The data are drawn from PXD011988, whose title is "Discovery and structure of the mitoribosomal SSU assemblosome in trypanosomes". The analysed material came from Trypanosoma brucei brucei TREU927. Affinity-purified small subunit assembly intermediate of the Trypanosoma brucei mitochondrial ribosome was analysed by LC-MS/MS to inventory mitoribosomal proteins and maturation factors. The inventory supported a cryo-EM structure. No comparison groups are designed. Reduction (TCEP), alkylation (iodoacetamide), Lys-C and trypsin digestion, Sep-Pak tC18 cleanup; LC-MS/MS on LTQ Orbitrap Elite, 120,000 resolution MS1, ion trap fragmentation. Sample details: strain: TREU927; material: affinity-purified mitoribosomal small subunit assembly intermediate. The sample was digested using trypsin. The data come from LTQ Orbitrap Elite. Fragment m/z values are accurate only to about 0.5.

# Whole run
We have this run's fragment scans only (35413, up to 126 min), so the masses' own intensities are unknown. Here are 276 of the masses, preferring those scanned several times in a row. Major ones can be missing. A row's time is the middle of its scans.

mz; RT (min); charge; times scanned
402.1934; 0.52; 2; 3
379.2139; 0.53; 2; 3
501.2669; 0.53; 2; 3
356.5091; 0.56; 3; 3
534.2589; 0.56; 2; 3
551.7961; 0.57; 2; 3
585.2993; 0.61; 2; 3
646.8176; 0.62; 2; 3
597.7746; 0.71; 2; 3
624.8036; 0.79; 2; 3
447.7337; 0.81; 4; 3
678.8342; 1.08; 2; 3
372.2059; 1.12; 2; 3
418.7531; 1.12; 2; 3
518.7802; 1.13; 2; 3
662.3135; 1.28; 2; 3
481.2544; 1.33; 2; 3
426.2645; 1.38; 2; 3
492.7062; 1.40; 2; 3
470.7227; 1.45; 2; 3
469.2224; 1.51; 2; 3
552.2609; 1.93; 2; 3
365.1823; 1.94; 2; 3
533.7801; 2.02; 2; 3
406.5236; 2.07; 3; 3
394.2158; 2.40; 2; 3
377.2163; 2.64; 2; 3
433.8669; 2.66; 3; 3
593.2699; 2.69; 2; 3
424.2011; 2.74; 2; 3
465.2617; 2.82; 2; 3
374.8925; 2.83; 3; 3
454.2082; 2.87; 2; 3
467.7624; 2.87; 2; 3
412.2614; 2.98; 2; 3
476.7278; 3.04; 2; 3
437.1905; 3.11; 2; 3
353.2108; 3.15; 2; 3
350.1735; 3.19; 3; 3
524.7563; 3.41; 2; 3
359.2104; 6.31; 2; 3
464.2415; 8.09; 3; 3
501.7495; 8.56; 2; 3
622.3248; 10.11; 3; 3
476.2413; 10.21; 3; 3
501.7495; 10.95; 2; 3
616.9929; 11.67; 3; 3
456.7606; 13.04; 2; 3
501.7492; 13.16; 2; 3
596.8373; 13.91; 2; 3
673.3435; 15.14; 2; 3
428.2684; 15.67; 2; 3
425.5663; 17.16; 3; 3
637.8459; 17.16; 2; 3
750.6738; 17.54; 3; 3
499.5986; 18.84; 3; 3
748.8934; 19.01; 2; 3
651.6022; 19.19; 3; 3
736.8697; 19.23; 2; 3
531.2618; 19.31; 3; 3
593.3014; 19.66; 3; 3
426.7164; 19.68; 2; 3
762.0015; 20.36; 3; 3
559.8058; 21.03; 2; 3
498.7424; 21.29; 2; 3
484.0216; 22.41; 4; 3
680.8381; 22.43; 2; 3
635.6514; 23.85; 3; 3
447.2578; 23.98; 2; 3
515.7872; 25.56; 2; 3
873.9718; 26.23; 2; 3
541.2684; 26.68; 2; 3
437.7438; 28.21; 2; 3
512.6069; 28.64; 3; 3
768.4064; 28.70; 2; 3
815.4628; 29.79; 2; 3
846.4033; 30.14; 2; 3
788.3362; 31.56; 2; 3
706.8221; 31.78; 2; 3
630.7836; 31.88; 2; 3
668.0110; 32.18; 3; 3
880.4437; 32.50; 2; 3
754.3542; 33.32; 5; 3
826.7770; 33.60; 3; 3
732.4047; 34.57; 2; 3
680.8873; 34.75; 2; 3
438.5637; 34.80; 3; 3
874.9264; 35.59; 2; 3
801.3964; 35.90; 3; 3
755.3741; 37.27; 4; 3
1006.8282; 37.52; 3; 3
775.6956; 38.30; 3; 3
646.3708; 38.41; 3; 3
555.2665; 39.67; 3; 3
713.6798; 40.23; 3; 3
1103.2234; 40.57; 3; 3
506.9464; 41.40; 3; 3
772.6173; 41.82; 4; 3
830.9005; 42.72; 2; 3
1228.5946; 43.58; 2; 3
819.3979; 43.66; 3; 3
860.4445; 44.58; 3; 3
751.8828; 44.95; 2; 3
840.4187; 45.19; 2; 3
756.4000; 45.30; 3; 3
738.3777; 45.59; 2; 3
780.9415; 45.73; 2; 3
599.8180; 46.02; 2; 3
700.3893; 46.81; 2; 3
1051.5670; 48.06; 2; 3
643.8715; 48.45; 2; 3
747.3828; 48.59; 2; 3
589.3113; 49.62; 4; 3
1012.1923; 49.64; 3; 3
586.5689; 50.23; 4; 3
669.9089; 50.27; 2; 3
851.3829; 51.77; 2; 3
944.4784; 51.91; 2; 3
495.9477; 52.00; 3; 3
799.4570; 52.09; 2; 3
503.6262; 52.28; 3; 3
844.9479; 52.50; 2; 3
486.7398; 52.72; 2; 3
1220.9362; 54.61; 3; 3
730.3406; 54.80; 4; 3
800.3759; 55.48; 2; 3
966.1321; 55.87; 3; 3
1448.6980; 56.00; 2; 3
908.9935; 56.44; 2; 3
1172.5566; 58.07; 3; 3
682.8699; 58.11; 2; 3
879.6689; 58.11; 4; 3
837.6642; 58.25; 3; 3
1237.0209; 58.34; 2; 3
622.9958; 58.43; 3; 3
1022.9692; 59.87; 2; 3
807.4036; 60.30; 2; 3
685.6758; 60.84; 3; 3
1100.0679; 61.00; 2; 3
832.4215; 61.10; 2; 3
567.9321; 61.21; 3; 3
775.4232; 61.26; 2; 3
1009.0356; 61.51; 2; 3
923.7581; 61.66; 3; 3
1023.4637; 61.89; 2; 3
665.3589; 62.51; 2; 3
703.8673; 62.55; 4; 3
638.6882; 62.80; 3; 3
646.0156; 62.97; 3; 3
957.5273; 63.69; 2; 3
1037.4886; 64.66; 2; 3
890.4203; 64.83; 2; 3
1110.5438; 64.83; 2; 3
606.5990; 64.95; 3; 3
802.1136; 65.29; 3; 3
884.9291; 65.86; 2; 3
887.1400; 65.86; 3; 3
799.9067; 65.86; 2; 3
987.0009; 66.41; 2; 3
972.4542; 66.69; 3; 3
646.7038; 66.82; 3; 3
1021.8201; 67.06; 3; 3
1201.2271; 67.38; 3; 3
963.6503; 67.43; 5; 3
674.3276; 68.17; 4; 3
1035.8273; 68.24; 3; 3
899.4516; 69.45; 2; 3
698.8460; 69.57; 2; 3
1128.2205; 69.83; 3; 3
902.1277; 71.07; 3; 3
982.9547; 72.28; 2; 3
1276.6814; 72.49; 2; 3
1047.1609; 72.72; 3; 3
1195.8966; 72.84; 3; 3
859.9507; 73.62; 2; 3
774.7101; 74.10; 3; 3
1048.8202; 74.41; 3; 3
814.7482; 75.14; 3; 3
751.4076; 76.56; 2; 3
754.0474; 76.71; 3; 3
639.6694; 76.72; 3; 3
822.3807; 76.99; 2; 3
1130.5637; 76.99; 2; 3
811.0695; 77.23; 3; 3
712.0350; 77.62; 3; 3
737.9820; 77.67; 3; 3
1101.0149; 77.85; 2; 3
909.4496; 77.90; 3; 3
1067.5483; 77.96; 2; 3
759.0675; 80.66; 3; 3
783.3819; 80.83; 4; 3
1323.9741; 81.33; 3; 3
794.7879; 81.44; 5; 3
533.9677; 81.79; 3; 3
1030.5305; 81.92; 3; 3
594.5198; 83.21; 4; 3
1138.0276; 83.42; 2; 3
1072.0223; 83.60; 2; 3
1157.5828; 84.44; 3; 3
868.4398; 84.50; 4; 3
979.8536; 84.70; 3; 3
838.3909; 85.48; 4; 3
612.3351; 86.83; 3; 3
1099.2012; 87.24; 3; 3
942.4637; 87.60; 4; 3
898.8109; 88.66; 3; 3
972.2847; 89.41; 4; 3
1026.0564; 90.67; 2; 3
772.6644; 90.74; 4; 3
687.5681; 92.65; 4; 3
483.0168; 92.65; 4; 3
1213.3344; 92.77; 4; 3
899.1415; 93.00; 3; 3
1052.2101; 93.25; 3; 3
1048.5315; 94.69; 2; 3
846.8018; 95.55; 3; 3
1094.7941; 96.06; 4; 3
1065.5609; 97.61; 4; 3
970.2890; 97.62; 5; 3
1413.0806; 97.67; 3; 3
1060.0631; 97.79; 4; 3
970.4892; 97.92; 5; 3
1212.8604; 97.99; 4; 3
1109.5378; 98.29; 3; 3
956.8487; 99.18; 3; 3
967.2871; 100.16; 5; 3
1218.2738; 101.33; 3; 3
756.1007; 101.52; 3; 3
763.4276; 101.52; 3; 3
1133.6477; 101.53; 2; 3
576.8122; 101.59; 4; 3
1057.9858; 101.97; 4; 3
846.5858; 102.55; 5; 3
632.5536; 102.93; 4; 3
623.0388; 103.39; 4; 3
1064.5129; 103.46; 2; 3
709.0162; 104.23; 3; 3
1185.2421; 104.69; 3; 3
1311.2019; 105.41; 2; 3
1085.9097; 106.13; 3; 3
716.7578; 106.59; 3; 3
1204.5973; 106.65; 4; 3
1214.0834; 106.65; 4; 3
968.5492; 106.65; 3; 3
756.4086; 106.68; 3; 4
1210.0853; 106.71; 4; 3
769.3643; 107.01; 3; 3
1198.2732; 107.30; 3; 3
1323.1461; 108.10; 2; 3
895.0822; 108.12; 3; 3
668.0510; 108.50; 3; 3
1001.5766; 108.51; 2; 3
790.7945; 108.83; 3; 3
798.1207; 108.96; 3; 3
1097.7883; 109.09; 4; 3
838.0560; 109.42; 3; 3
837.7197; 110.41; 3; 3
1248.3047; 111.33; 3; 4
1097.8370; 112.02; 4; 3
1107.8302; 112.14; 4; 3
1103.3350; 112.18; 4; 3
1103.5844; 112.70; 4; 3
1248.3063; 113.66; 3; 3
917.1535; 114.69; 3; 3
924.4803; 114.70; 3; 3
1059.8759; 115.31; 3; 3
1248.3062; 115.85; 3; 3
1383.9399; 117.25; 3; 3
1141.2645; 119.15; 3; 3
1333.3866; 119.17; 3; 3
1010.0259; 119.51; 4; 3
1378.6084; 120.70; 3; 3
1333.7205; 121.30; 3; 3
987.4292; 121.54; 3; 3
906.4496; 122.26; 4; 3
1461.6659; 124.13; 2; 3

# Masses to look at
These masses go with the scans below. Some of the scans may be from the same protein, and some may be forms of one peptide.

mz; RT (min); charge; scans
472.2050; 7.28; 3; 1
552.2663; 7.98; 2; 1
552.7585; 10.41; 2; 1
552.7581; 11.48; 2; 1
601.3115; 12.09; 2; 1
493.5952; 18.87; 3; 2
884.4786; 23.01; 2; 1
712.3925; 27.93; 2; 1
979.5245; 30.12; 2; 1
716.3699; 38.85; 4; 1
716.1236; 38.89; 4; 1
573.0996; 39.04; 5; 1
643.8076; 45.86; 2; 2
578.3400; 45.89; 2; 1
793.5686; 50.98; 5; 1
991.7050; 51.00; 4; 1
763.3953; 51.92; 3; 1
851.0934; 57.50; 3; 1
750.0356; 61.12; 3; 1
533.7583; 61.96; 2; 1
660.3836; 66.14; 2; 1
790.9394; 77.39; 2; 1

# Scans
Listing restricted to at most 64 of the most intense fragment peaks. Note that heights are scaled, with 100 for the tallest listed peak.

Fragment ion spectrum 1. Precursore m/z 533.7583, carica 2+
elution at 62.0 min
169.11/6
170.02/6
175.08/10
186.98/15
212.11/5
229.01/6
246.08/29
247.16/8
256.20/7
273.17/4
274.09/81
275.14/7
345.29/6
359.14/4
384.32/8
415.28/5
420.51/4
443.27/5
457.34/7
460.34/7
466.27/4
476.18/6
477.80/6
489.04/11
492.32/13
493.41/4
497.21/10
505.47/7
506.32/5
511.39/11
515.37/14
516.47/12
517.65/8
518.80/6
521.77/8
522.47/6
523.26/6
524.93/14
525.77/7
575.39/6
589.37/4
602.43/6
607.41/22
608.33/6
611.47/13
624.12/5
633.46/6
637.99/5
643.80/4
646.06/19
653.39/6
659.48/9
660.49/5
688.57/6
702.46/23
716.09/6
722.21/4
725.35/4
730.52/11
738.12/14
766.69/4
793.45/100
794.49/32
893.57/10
First choice: SWWDFAVR, 0.99
Identified fragments:
175.08 → y1
345.29 → y3
492.32 → y4
607.41 → y5
793.45 → y6
460.34 → b3
575.39 → b4
722.21 → b5
589.37 → y5-H2O
246.08 → a2
274.09 → b2 or y2
524.93 → precursor-H2O++
493.41 → y4 iso1
608.33 → y5 iso1
794.49 → y6 iso1

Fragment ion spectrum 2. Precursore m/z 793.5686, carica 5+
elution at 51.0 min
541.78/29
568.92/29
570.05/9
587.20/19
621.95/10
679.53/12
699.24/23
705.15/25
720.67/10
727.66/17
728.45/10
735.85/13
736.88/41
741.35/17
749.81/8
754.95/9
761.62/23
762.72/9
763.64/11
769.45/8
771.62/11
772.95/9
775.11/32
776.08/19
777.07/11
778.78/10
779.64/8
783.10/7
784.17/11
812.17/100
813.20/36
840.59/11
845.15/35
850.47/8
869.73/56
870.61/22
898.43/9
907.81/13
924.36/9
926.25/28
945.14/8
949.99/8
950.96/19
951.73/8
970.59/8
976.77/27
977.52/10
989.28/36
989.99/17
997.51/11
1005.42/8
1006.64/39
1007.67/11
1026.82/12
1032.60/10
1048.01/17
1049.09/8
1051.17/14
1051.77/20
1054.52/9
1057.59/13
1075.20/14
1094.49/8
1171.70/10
First choice: HN[+0.9840]TSFPGAGEDEDDDHSSITIDPAEVELLRPSC[+57.0215]VPR, 0.40; HNTSFPGAGEDEDDDHSSITIDPAEVELLRPSC[+57.0215]VPR as its M+1 isotope, 0.30; something else, 0.30
Identified fragments (top candidate):
812.17 → y14++
989.28 → y26+++
1006.64 → b19++
1057.59 → b20++
1171.70 → b22++
869.73 → y23+++ or y15++

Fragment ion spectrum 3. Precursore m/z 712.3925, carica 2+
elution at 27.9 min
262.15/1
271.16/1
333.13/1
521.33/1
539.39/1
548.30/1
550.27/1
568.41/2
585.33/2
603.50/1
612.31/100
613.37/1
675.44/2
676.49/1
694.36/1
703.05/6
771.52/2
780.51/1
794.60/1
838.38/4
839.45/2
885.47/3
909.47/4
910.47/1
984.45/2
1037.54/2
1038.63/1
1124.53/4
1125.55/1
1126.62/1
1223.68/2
First choice: TVPAAVNPAVEDIK, 0.90
Identified fragments:
771.52 → y7
885.47 → y8
1223.68 → y12
612.31 → y12++
1037.54 → y10-H2O

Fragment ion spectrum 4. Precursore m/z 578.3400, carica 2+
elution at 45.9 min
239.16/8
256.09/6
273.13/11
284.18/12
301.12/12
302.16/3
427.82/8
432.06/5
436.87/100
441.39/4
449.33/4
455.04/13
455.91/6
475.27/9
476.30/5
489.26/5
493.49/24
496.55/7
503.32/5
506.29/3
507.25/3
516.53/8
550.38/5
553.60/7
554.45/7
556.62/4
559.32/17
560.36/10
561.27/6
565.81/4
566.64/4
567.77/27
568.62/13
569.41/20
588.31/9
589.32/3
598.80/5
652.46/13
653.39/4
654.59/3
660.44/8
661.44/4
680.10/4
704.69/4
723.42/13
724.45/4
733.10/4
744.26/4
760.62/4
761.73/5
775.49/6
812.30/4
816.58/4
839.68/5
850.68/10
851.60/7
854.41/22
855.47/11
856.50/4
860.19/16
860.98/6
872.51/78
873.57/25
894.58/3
First choice: LGLPDTGTLLR, 0.99
Identified fragments:
559.32 → y5
660.44 → y6
775.49 → y7
872.51 → y8
436.87 → y8++
493.49 → y9++
284.18 → b3
854.41 → y8-H2O
569.41 → precursor-H2O++
661.44 → y6 iso1
855.47 → y8-H2O iso1
873.57 → y8 iso1

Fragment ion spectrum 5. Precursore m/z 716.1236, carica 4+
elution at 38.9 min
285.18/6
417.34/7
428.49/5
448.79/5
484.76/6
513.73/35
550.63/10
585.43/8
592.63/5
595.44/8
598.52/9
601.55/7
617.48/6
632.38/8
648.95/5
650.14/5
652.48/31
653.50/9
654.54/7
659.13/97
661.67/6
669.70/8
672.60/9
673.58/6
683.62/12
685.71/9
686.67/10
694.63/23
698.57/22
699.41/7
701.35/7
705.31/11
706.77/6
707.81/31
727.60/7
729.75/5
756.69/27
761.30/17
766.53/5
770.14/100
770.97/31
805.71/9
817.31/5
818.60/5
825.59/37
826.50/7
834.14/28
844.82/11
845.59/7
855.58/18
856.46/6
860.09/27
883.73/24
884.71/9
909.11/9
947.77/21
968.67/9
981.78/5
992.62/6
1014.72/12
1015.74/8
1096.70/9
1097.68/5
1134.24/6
First choice: HFYFPYIQVQPPHGQVAVIHGDRR, 0.99
Identified fragments:
770.14 → y14++
513.73 → y14+++
834.14 → y15++
883.73 → y16++
947.77 → y17++
1134.24 → y20++
756.69 → y20+++
805.71 → y21+++
860.09 → y22+++
909.11 → y23+++
285.18 → b2
595.44 → b4
855.58 → b6
968.67 → b7
484.76 → b7++
1096.70 → b8
598.52 → b9++
844.82 → b22+++
1097.68 → b8 iso1

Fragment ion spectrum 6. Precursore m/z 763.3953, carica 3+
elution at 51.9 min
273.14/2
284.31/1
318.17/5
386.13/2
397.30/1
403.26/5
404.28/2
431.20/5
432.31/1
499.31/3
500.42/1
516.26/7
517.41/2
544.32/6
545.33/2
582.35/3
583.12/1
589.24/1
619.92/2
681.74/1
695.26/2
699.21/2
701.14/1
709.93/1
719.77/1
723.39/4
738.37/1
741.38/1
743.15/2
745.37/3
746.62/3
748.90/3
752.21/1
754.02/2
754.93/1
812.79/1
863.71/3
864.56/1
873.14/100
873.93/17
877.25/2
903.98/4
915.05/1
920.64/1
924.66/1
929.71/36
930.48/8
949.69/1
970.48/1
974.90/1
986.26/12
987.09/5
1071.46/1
First choice: FGLILPQTC[+57.0215]DSSISGLSHTVR, 0.90
Identified fragments:
873.14 → y16++
929.71 → y17++
986.26 → y18++
318.17 → b3
431.20 → b4
544.32 → b5
403.26 → a4
432.31 → b4 iso1
545.33 → b5 iso1

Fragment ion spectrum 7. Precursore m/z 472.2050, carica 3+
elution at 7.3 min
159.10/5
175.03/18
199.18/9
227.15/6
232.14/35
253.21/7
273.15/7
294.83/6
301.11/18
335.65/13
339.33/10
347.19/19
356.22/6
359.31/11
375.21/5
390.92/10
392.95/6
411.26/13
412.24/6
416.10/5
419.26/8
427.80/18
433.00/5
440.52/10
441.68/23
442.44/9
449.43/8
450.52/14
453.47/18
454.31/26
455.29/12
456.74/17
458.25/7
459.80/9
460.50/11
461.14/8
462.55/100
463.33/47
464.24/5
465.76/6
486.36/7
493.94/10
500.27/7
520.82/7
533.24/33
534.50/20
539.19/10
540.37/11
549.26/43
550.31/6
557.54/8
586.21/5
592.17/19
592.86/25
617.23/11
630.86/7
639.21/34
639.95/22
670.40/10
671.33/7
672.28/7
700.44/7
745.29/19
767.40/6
First choice: HYQGMQHWN[+0.9840]GR, 0.99
Identified fragments:
175.03 → y1
232.14 → y2
347.19 → y3
533.24 → y4
670.40 → y5
335.65 → y5++
493.94 → y8++
639.21 → y10++
301.11 → b2
617.23 → b5
745.29 → b6
441.68 → b7++
592.17 → b9++
273.15 → a2
458.25 → a4
159.10 → imm(W)

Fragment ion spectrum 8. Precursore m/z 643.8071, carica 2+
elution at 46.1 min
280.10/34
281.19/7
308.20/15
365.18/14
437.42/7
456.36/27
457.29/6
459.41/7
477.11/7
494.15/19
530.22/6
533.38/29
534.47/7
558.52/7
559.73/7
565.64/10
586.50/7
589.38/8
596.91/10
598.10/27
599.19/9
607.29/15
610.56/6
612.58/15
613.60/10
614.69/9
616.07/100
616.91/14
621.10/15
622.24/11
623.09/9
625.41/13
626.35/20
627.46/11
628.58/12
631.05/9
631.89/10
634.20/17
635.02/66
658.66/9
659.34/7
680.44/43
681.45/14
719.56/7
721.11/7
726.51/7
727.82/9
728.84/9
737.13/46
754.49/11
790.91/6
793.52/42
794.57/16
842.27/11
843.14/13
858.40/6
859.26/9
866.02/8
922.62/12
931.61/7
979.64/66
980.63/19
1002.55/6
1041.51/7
First choice: C[+57.0215]FGELFSAEVK, 0.99
Identified fragments:
533.38 → y5
680.44 → y6
793.52 → y7
922.62 → y8
979.64 → y9
308.20 → b2
365.18 → b3
494.15 → b4
607.29 → b5
754.49 → b6
1041.51 → b9
589.38 → b5-H2O
280.10 → a2
635.02 → precursor-H2O++
534.47 → y5 iso1
681.45 → y6 iso1
794.57 → y7 iso1
980.63 → y9 iso1

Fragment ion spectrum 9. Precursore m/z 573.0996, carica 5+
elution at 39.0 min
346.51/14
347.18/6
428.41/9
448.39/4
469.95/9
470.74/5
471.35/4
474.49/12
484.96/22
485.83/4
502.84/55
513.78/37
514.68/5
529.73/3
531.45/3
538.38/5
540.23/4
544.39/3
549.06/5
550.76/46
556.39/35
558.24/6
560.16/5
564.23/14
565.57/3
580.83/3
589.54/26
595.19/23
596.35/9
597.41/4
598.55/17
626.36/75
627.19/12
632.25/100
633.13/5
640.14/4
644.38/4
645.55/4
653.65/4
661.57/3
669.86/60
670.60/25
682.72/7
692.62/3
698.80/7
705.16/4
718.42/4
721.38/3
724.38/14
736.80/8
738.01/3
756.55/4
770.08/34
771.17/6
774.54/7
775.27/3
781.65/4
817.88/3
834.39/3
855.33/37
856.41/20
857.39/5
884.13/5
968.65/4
Same neutral mass as scan 5, at another charge and at about the same time. Shared peaks include that scan's b4, b6, b7++, b9++, y14++ and y14+++.
First choice: HFYFPYIQVQPPHGQVAVIHGDRR, 0.98
Identified fragments:
640.14 → y5
721.38 → y13++
770.08 → y14++
513.78 → y14+++
556.39 → y15+++
632.25 → y17+++
669.86 → y18+++
724.38 → y19+++
595.19 → b4
346.51 → b5++
855.33 → b6
428.41 → b6++
484.96 → b7++
598.55 → b9++
596.35 → b4 iso1

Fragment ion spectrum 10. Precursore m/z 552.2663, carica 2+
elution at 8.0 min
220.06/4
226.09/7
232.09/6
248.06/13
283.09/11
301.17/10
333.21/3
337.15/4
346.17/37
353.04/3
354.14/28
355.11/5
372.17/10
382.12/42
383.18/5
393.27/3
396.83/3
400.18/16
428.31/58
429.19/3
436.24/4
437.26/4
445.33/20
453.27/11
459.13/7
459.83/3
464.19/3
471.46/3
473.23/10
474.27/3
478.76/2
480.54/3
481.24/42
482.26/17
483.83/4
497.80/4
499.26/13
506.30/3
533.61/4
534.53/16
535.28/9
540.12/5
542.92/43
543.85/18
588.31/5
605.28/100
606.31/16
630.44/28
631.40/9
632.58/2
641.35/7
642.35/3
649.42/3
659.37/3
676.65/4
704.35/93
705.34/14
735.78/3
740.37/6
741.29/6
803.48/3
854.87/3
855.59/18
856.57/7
First choice: EGNVVC[+57.0215]VNGR, 0.99
Identified fragments:
232.09 → y2
346.17 → y3
445.33 → y4
605.28 → y5
704.35 → y6
803.48 → y7
301.17 → b3
400.18 → b4
499.26 → b5
659.37 → b6
588.31 → y5-NH3
283.09 → b3-H2O
382.12 → b4-H2O
481.24 → b5-H2O
641.35 → b6-H2O
740.37 → b7-H2O
372.17 → a4
542.92 → precursor-H2O++
606.31 → y5 iso1
705.34 → y6 iso1

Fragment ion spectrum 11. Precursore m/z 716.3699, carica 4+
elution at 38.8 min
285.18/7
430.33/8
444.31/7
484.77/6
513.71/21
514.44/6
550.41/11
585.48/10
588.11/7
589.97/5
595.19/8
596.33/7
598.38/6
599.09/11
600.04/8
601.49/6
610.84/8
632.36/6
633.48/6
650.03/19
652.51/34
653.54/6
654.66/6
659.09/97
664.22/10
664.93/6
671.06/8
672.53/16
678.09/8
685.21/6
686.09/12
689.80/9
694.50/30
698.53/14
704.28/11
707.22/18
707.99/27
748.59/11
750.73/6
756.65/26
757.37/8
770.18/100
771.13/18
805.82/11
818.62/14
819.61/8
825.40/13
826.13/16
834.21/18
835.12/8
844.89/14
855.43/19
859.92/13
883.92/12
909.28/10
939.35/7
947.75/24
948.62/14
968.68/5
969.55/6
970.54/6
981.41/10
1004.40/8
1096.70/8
Against scan 5, the neutral mass is about 0.99 Da heavier. The peaks in common include that scan's b7++, b8, b9++, b22+++, y14++, y14+++, y16++ and y23+++.
First choice: HFYFPYIQVQ[+0.9840]PPHGQVAVIHGDRR, 0.55; HFYFPYIQVQPPHGQ[+0.9840]VAVIHGDRR, 0.30; something else, 0.15
Identified fragments (top candidate):
770.18 → y14++
513.71 → y14+++
883.92 → y16++
909.28 → y23+++
285.18 → b2
595.19 → b4
855.43 → b6
484.77 → b7++
1096.70 → b8
598.38 → b9++
704.28 → b18+++
844.89 → b22+++
430.33 → b3-H2O

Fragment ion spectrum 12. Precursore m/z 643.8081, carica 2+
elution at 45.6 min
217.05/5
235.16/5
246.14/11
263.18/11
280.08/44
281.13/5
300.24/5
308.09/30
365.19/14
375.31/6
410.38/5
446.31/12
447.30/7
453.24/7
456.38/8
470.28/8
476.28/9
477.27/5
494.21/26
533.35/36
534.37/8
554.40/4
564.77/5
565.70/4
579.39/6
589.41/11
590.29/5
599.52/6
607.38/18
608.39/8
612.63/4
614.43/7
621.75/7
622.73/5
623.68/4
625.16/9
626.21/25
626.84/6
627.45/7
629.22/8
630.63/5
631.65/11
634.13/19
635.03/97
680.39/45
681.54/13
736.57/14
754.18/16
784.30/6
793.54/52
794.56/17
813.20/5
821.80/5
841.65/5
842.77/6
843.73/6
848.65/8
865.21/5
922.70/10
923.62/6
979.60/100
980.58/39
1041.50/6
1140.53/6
Same precursor as scan 8. The peaks in common include scan 8's b4, b5, b9, y5, y6, y7, y8 and y9.
First choice: C[+57.0215]FGELFSAEVK, 0.99
Identified fragments:
246.14 → y2
375.31 → y3
446.31 → y4
533.35 → y5
680.39 → y6
793.54 → y7
922.70 → y8
979.60 → y9
308.09 → b2
365.19 → b3
494.21 → b4
607.38 → b5
1041.50 → b9
1140.53 → b10
476.28 → b4-H2O
589.41 → b5-H2O
280.08 → a2
579.39 → a5
635.03 → precursor-H2O++
534.37 → y5 iso1
590.29 → b5-H2O iso1
608.39 → b5 iso1
681.54 → y6 iso1
794.56 → y7 iso1
923.62 → y8 iso1
980.58 → y9 iso1

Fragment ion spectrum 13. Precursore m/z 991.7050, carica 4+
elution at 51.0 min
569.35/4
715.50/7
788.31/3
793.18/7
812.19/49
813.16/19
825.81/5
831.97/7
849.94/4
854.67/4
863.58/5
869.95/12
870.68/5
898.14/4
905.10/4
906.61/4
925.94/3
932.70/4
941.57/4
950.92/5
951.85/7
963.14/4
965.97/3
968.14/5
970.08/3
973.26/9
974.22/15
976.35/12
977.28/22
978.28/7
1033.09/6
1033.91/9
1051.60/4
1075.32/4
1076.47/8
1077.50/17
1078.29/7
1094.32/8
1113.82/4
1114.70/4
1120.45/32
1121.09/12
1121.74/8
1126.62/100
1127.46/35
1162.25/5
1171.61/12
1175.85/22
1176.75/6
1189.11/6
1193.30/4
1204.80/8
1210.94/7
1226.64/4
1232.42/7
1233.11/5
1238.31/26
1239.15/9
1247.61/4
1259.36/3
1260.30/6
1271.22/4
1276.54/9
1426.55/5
First choice: HN[+0.9840]TSFPGAGEDEDDDHSSITIDPAEVELLRPSC[+57.0215]VPR, 0.40; something else, 0.60
Identified fragments:
715.50 → y6
1226.64 → y10
812.19 → y14++
1033.09 → y18++
1120.45 → y20++
1126.62 → y31+++
1238.31 → y34+++
1276.54 → y35+++
1171.61 → b22++

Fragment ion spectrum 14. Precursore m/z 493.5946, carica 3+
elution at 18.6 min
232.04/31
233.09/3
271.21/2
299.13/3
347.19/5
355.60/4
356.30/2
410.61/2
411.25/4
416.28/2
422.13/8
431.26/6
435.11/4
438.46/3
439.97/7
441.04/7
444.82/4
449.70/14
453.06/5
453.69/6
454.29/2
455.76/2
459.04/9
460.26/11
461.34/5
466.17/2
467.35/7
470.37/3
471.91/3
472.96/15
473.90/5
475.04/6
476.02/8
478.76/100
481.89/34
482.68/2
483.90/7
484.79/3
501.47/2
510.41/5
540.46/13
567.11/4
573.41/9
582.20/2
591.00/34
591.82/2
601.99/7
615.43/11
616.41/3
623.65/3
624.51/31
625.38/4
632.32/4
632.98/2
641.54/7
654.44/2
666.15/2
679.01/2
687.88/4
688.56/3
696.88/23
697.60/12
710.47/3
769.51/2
First choice: unidentified

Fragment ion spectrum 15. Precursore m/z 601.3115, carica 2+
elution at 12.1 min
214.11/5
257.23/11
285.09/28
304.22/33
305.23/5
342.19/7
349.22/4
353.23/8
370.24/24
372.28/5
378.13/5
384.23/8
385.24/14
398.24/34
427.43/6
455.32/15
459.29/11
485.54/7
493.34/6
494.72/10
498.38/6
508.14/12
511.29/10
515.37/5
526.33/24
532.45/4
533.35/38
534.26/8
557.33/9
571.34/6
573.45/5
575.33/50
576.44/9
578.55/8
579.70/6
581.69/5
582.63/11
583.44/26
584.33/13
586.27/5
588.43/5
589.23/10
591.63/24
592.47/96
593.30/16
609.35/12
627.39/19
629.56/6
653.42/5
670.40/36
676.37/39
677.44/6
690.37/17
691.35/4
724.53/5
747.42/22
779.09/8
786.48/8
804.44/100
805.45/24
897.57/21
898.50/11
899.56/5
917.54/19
First choice: GGVAIGATPESSR, 0.99
Identified fragments:
349.22 → y3
575.33 → y5
676.37 → y6
747.42 → y7
804.44 → y8
917.54 → y9
459.29 → y9++
494.72 → y10++
214.11 → b3
285.09 → b4
398.24 → b5
455.32 → b6
526.33 → b7
627.39 → b8
724.53 → b9
557.33 → y5-H2O
786.48 → y8-H2O
609.35 → b8-H2O
257.23 → a4
370.24 → a5
498.38 → a7
592.47 → precursor-H2O++
576.44 → y5 iso1
677.44 → y6 iso1
805.45 → y8 iso1

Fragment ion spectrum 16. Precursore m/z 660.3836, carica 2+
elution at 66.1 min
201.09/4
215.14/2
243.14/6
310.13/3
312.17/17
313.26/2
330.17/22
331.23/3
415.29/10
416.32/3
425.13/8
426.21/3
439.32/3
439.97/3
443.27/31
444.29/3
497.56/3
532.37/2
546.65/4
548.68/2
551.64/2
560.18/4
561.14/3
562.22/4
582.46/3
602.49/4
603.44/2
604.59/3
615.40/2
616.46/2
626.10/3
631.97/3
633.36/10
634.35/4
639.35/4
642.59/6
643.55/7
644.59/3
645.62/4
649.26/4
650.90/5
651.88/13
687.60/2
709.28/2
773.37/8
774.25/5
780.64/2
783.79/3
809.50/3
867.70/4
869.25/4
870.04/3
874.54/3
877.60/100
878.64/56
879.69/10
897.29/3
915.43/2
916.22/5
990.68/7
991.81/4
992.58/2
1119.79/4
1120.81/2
First choice: LSELPFPLLYK, 0.99
Identified fragments:
310.13 → y2
633.36 → y5
877.60 → y7
990.68 → y8
1119.79 → y9
201.09 → b2
330.17 → b3
443.27 → b4
616.46 → y5-NH3
312.17 → b3-H2O
425.13 → b4-H2O
415.29 → a4
426.21 → b4-H2O iso1
444.29 → b4 iso1
634.35 → y5 iso1
878.64 → y7 iso1
991.81 → y8 iso1
1120.81 → y9 iso1

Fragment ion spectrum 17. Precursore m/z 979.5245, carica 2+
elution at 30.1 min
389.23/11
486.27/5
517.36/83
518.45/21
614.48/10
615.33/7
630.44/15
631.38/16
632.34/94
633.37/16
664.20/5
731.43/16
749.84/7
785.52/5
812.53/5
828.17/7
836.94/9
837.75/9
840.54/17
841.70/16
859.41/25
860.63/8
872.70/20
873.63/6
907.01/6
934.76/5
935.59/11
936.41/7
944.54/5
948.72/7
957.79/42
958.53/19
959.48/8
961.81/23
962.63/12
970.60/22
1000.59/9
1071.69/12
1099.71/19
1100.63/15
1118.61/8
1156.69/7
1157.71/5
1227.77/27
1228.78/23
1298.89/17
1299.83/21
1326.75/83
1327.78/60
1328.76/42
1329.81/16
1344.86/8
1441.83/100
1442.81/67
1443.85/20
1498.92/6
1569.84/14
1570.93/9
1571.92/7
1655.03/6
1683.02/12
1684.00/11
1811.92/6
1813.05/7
First choice: TLATSRPLC[+57.0215]VGAVNGALEK as its M+1 isotope, 0.90
Identified fragments:
389.23 → y3
517.36 → y5
631.38 → y6
957.79 → y10
1327.78 → y13
1570.93 → y15
630.44 → b6
840.54 → b8
1000.59 → b9
1099.71 → b10
1156.69 → b11
1227.77 → b12
1326.75 → b13
1655.03 → y16-NH3
812.53 → a8
1071.69 → a10
614.48 → b12++ or y6-NH3
518.45 → y5 iso1
1157.71 → b11 iso1
1228.78 → b12 iso1
1328.76 → y13 iso1
1571.92 → y15 iso1

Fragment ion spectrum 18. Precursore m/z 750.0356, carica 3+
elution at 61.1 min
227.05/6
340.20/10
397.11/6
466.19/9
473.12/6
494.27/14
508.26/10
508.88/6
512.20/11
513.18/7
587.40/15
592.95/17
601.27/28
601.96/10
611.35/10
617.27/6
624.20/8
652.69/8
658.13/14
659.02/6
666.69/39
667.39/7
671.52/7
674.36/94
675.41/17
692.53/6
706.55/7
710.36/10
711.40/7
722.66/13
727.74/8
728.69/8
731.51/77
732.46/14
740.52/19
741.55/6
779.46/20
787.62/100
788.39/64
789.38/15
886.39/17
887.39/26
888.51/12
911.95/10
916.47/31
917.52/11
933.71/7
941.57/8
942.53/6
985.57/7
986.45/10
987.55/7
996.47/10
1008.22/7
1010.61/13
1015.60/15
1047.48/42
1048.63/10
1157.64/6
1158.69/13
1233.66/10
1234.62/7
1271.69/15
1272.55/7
First choice: LRLPC[+57.0215]NNFWMELPVDESK, 0.90
Identified fragments:
674.36 → y6
916.47 → y8
1047.48 → y9
1233.66 → y10
617.27 → y10++
933.71 → y15++
1015.60 → b8
508.26 → b8++
601.27 → b9++
666.69 → b10++
731.51 → b11++
886.39 → b14++
1008.22 → b16++
787.62 → y7 or b12++
675.41 → y6 iso1
917.52 → y8 iso1
1048.63 → y9 iso1
1234.62 → y10 iso1

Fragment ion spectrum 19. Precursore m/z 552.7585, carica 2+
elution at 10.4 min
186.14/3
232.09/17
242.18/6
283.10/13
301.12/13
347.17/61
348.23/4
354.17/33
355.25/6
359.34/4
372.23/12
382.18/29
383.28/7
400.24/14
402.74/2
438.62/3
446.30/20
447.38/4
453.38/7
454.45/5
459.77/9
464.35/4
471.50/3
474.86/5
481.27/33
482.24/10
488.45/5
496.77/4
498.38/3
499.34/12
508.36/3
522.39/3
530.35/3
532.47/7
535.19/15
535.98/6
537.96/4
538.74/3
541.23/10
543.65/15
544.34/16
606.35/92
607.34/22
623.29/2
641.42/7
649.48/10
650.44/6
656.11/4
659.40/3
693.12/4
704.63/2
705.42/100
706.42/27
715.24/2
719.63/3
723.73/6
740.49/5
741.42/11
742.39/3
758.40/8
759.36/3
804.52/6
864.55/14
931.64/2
Against scan 10, the neutral mass is about 0.98 Da heavier. Recurring here: that scan's b3, b4, b5, b6 and y2.
First choice: EGNVVC[+57.0215]VN[+0.9840]GR, 0.98
Identified fragments:
232.09 → y2
347.17 → y3
446.30 → y4
606.35 → y5
705.42 → y6
804.52 → y7
402.74 → y7++
459.77 → y8++
301.12 → b3
400.24 → b4
499.34 → b5
659.40 → b6
758.40 → b7
283.10 → b3-H2O
382.18 → b4-H2O
481.27 → b5-H2O
641.42 → b6-H2O
740.49 → b7-H2O
741.42 → b7-NH3
372.23 → a4
543.65 → precursor-H2O++
447.38 → y4 iso1
607.34 → y5 iso1
706.42 → y6 iso1
742.39 → b7-NH3 iso1
759.36 → b7 iso1

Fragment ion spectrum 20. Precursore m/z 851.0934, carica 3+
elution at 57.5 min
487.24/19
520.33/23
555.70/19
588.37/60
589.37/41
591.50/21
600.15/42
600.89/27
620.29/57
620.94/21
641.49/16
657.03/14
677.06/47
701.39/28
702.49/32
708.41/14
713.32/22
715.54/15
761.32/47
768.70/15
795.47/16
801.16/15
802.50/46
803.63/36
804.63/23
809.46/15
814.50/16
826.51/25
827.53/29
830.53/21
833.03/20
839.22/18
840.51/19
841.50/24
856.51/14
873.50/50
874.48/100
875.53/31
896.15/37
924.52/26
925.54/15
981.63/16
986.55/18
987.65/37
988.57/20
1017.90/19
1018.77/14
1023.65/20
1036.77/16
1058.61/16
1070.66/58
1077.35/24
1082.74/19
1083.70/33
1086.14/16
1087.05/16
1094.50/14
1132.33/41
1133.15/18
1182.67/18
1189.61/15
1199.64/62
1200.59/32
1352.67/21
First choice: TTALDAEKPQDVC[+57.0215]VVESLDVFSK, 0.95
Identified fragments:
708.41 → y6
795.47 → y7
924.52 → y8
1023.65 → y9
702.49 → b7
830.53 → b8
715.54 → b13++
814.50 → b15++
1036.77 → b19++
1086.14 → b20++

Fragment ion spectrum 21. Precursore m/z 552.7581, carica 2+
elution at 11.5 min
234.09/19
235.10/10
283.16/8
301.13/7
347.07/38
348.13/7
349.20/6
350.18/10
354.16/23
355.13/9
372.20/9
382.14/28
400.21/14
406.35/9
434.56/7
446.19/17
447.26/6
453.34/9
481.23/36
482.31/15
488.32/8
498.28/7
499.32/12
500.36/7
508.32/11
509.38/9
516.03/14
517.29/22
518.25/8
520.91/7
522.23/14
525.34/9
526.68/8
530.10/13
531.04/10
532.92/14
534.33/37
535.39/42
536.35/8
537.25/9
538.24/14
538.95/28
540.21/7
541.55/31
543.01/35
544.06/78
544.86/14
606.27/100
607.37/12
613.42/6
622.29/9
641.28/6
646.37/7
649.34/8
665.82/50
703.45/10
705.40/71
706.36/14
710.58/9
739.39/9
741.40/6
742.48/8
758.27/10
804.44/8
The same precursor as scan 19. The peaks in common include scan 19's b4, b5, b7, y3, y4, y5, y6 and y7.
First choice: EGNVVC[+57.0215]VN[+0.9840]GR, 0.95
Identified fragments:
347.07 → y3
446.19 → y4
606.27 → y5
705.40 → y6
804.44 → y7
488.32 → y9++
301.13 → b3
400.21 → b4
499.32 → b5
758.27 → b7
283.16 → b3-H2O
382.14 → b4-H2O
481.23 → b5-H2O
641.28 → b6-H2O
741.40 → b7-NH3
372.20 → a4
544.06 → precursor-H2O++
447.26 → y4 iso1
482.31 → b5-H2O iso1
607.37 → y5 iso1
706.36 → y6 iso1

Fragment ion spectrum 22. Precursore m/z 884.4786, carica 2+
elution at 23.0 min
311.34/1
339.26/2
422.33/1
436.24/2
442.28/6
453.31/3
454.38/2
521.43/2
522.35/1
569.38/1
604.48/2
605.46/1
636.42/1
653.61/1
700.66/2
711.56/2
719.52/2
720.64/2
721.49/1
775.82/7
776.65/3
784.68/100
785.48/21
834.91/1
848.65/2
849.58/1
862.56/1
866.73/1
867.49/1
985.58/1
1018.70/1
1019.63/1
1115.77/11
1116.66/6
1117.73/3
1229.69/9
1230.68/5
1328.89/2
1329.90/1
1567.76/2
Relative to scan 3, this peptide measures about 344.17 Da heavier. Moved by the same mass, divided by the ion's charge: scan 3's y7 to 1115.77 (y10 here), y8 to 1229.69 (y11 here), y12 to 1567.76 (y15 here), y12++ to 784.68 (y15++ here).
First choice: TVPAAVNPAVEDIKSEK, 0.99
Identified fragments:
719.52 → y6
1115.77 → y10
1229.69 → y11
700.66 → y13++
1567.76 → y15
784.68 → y15++
775.82 → y15-H2O++
1116.66 → y10 iso1
1230.68 → y11 iso1

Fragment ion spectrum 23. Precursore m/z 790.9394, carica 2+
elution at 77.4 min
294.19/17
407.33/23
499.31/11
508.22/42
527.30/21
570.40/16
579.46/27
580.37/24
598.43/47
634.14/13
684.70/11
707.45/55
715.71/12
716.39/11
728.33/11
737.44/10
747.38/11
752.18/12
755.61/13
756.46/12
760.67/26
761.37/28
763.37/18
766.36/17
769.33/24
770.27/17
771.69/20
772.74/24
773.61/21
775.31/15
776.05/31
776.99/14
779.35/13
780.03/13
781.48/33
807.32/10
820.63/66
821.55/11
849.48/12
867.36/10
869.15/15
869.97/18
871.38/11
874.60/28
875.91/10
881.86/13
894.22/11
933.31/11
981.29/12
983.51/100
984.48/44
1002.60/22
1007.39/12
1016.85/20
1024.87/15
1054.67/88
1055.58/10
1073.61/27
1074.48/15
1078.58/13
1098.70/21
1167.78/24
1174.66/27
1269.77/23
First choice: GVAGELAYLQATIFK, 0.99
Identified fragments:
294.19 → y2
407.33 → y3
508.22 → y4
579.46 → y5
707.45 → y6
820.63 → y7
983.51 → y8
1054.67 → y9
1167.78 → y10
527.30 → b6
598.43 → b7
761.37 → b8
874.60 → b9
1002.60 → b10
1073.61 → b11
1174.66 → b12
1269.77 → b13-H2O
499.31 → a6
570.40 → a7
781.48 → precursor-H2O++
821.55 → y7 iso1
984.48 → y8 iso1
1074.48 → b11 iso1

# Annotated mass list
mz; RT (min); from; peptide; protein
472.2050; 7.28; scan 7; HYQGMQHWN[+0.9840]GR; REH2 DRSM domain-containing protein (Q4FKH6)
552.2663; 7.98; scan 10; EGNVVC[+57.0215]VNGR; MP18 RNA editing complex protein (Q38B90)
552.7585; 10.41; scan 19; EGNVVC[+57.0215]VN[+0.9840]GR; MP18 RNA editing complex protein (Q38B90)
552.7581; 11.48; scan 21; EGNVVC[+57.0215]VN[+0.9840]GR; MP18 RNA editing complex protein (Q38B90)
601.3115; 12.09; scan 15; GGVAIGATPESSR; REH2 DRSM domain-containing protein (Q4FKH6)
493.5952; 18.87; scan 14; unknown; -
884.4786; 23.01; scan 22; TVPAAVNPAVEDIKSEK; MP18 RNA editing complex protein (Q38B90)
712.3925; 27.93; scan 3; TVPAAVNPAVEDIK; MP18 RNA editing complex protein (Q38B90)
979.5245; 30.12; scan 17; TLATSRPLC[+57.0215]VGAVNGALEK as its M+1 isotope; Pentacotripeptide-repeat region of PRORP domain-containing protein (Q384U4)
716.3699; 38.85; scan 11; HFYFPYIQVQ[+0.9840]PPHGQVAVIHGDRR (site uncertain); MP18 RNA editing complex protein (Q38B90)
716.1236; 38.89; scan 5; HFYFPYIQVQPPHGQVAVIHGDRR; MP18 RNA editing complex protein (Q38B90)
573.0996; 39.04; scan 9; HFYFPYIQVQPPHGQVAVIHGDRR; MP18 RNA editing complex protein (Q38B90)
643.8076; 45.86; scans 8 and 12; C[+57.0215]FGELFSAEVK; MP18 RNA editing complex protein (Q38B90)
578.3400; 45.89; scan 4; LGLPDTGTLLR; REH2 DRSM domain-containing protein (Q4FKH6)
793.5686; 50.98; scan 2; HN[+0.9840]TSFPGAGEDEDDDHSSITIDPAEVELLRPSC[+57.0215]VPR (only a guess); REH2 DRSM domain-containing protein (Q4FKH6), if the peptide is right
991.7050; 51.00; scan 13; HN[+0.9840]TSFPGAGEDEDDDHSSITIDPAEVELLRPSC[+57.0215]VPR (only a guess); REH2 DRSM domain-containing protein (Q4FKH6), if the peptide is right
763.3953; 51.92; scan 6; FGLILPQTC[+57.0215]DSSISGLSHTVR; REH2 DRSM domain-containing protein (Q4FKH6)
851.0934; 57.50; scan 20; TTALDAEKPQDVC[+57.0215]VVESLDVFSK; REH2 DRSM domain-containing protein (Q4FKH6)
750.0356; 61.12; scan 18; LRLPC[+57.0215]NNFWMELPVDESK; REH2 DRSM domain-containing protein (Q4FKH6)
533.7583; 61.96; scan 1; SWWDFAVR; REH2 DRSM domain-containing protein (Q4FKH6)
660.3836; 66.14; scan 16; LSELPFPLLYK; REH2 DRSM domain-containing protein (Q4FKH6)
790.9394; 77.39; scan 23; GVAGELAYLQATIFK; REH2 DRSM domain-containing protein (Q4FKH6)

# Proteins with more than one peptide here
- Scans 1, 4, 6, 7, 15, 16, 18, 20 and 23: 9 peptides of REH2 DRSM domain-containing protein (Tb11.0320, Q4FKH6). These scans cover residues 82-104, 228-238, 284-298, 635-647, 682-702, 749-759, 782-810 and 871-878 of its 933 residues. Scans 2 and 13 may belong here too.
- Scans 3, 5, 8, 9, 10, 11, 12, 19, 21 and 22: 5 peptides of MP18 RNA editing complex protein (Tb10.70.2090, Q38B90). These scans cover residues 74-84, 89-98 and 112-152 of its 164 residues.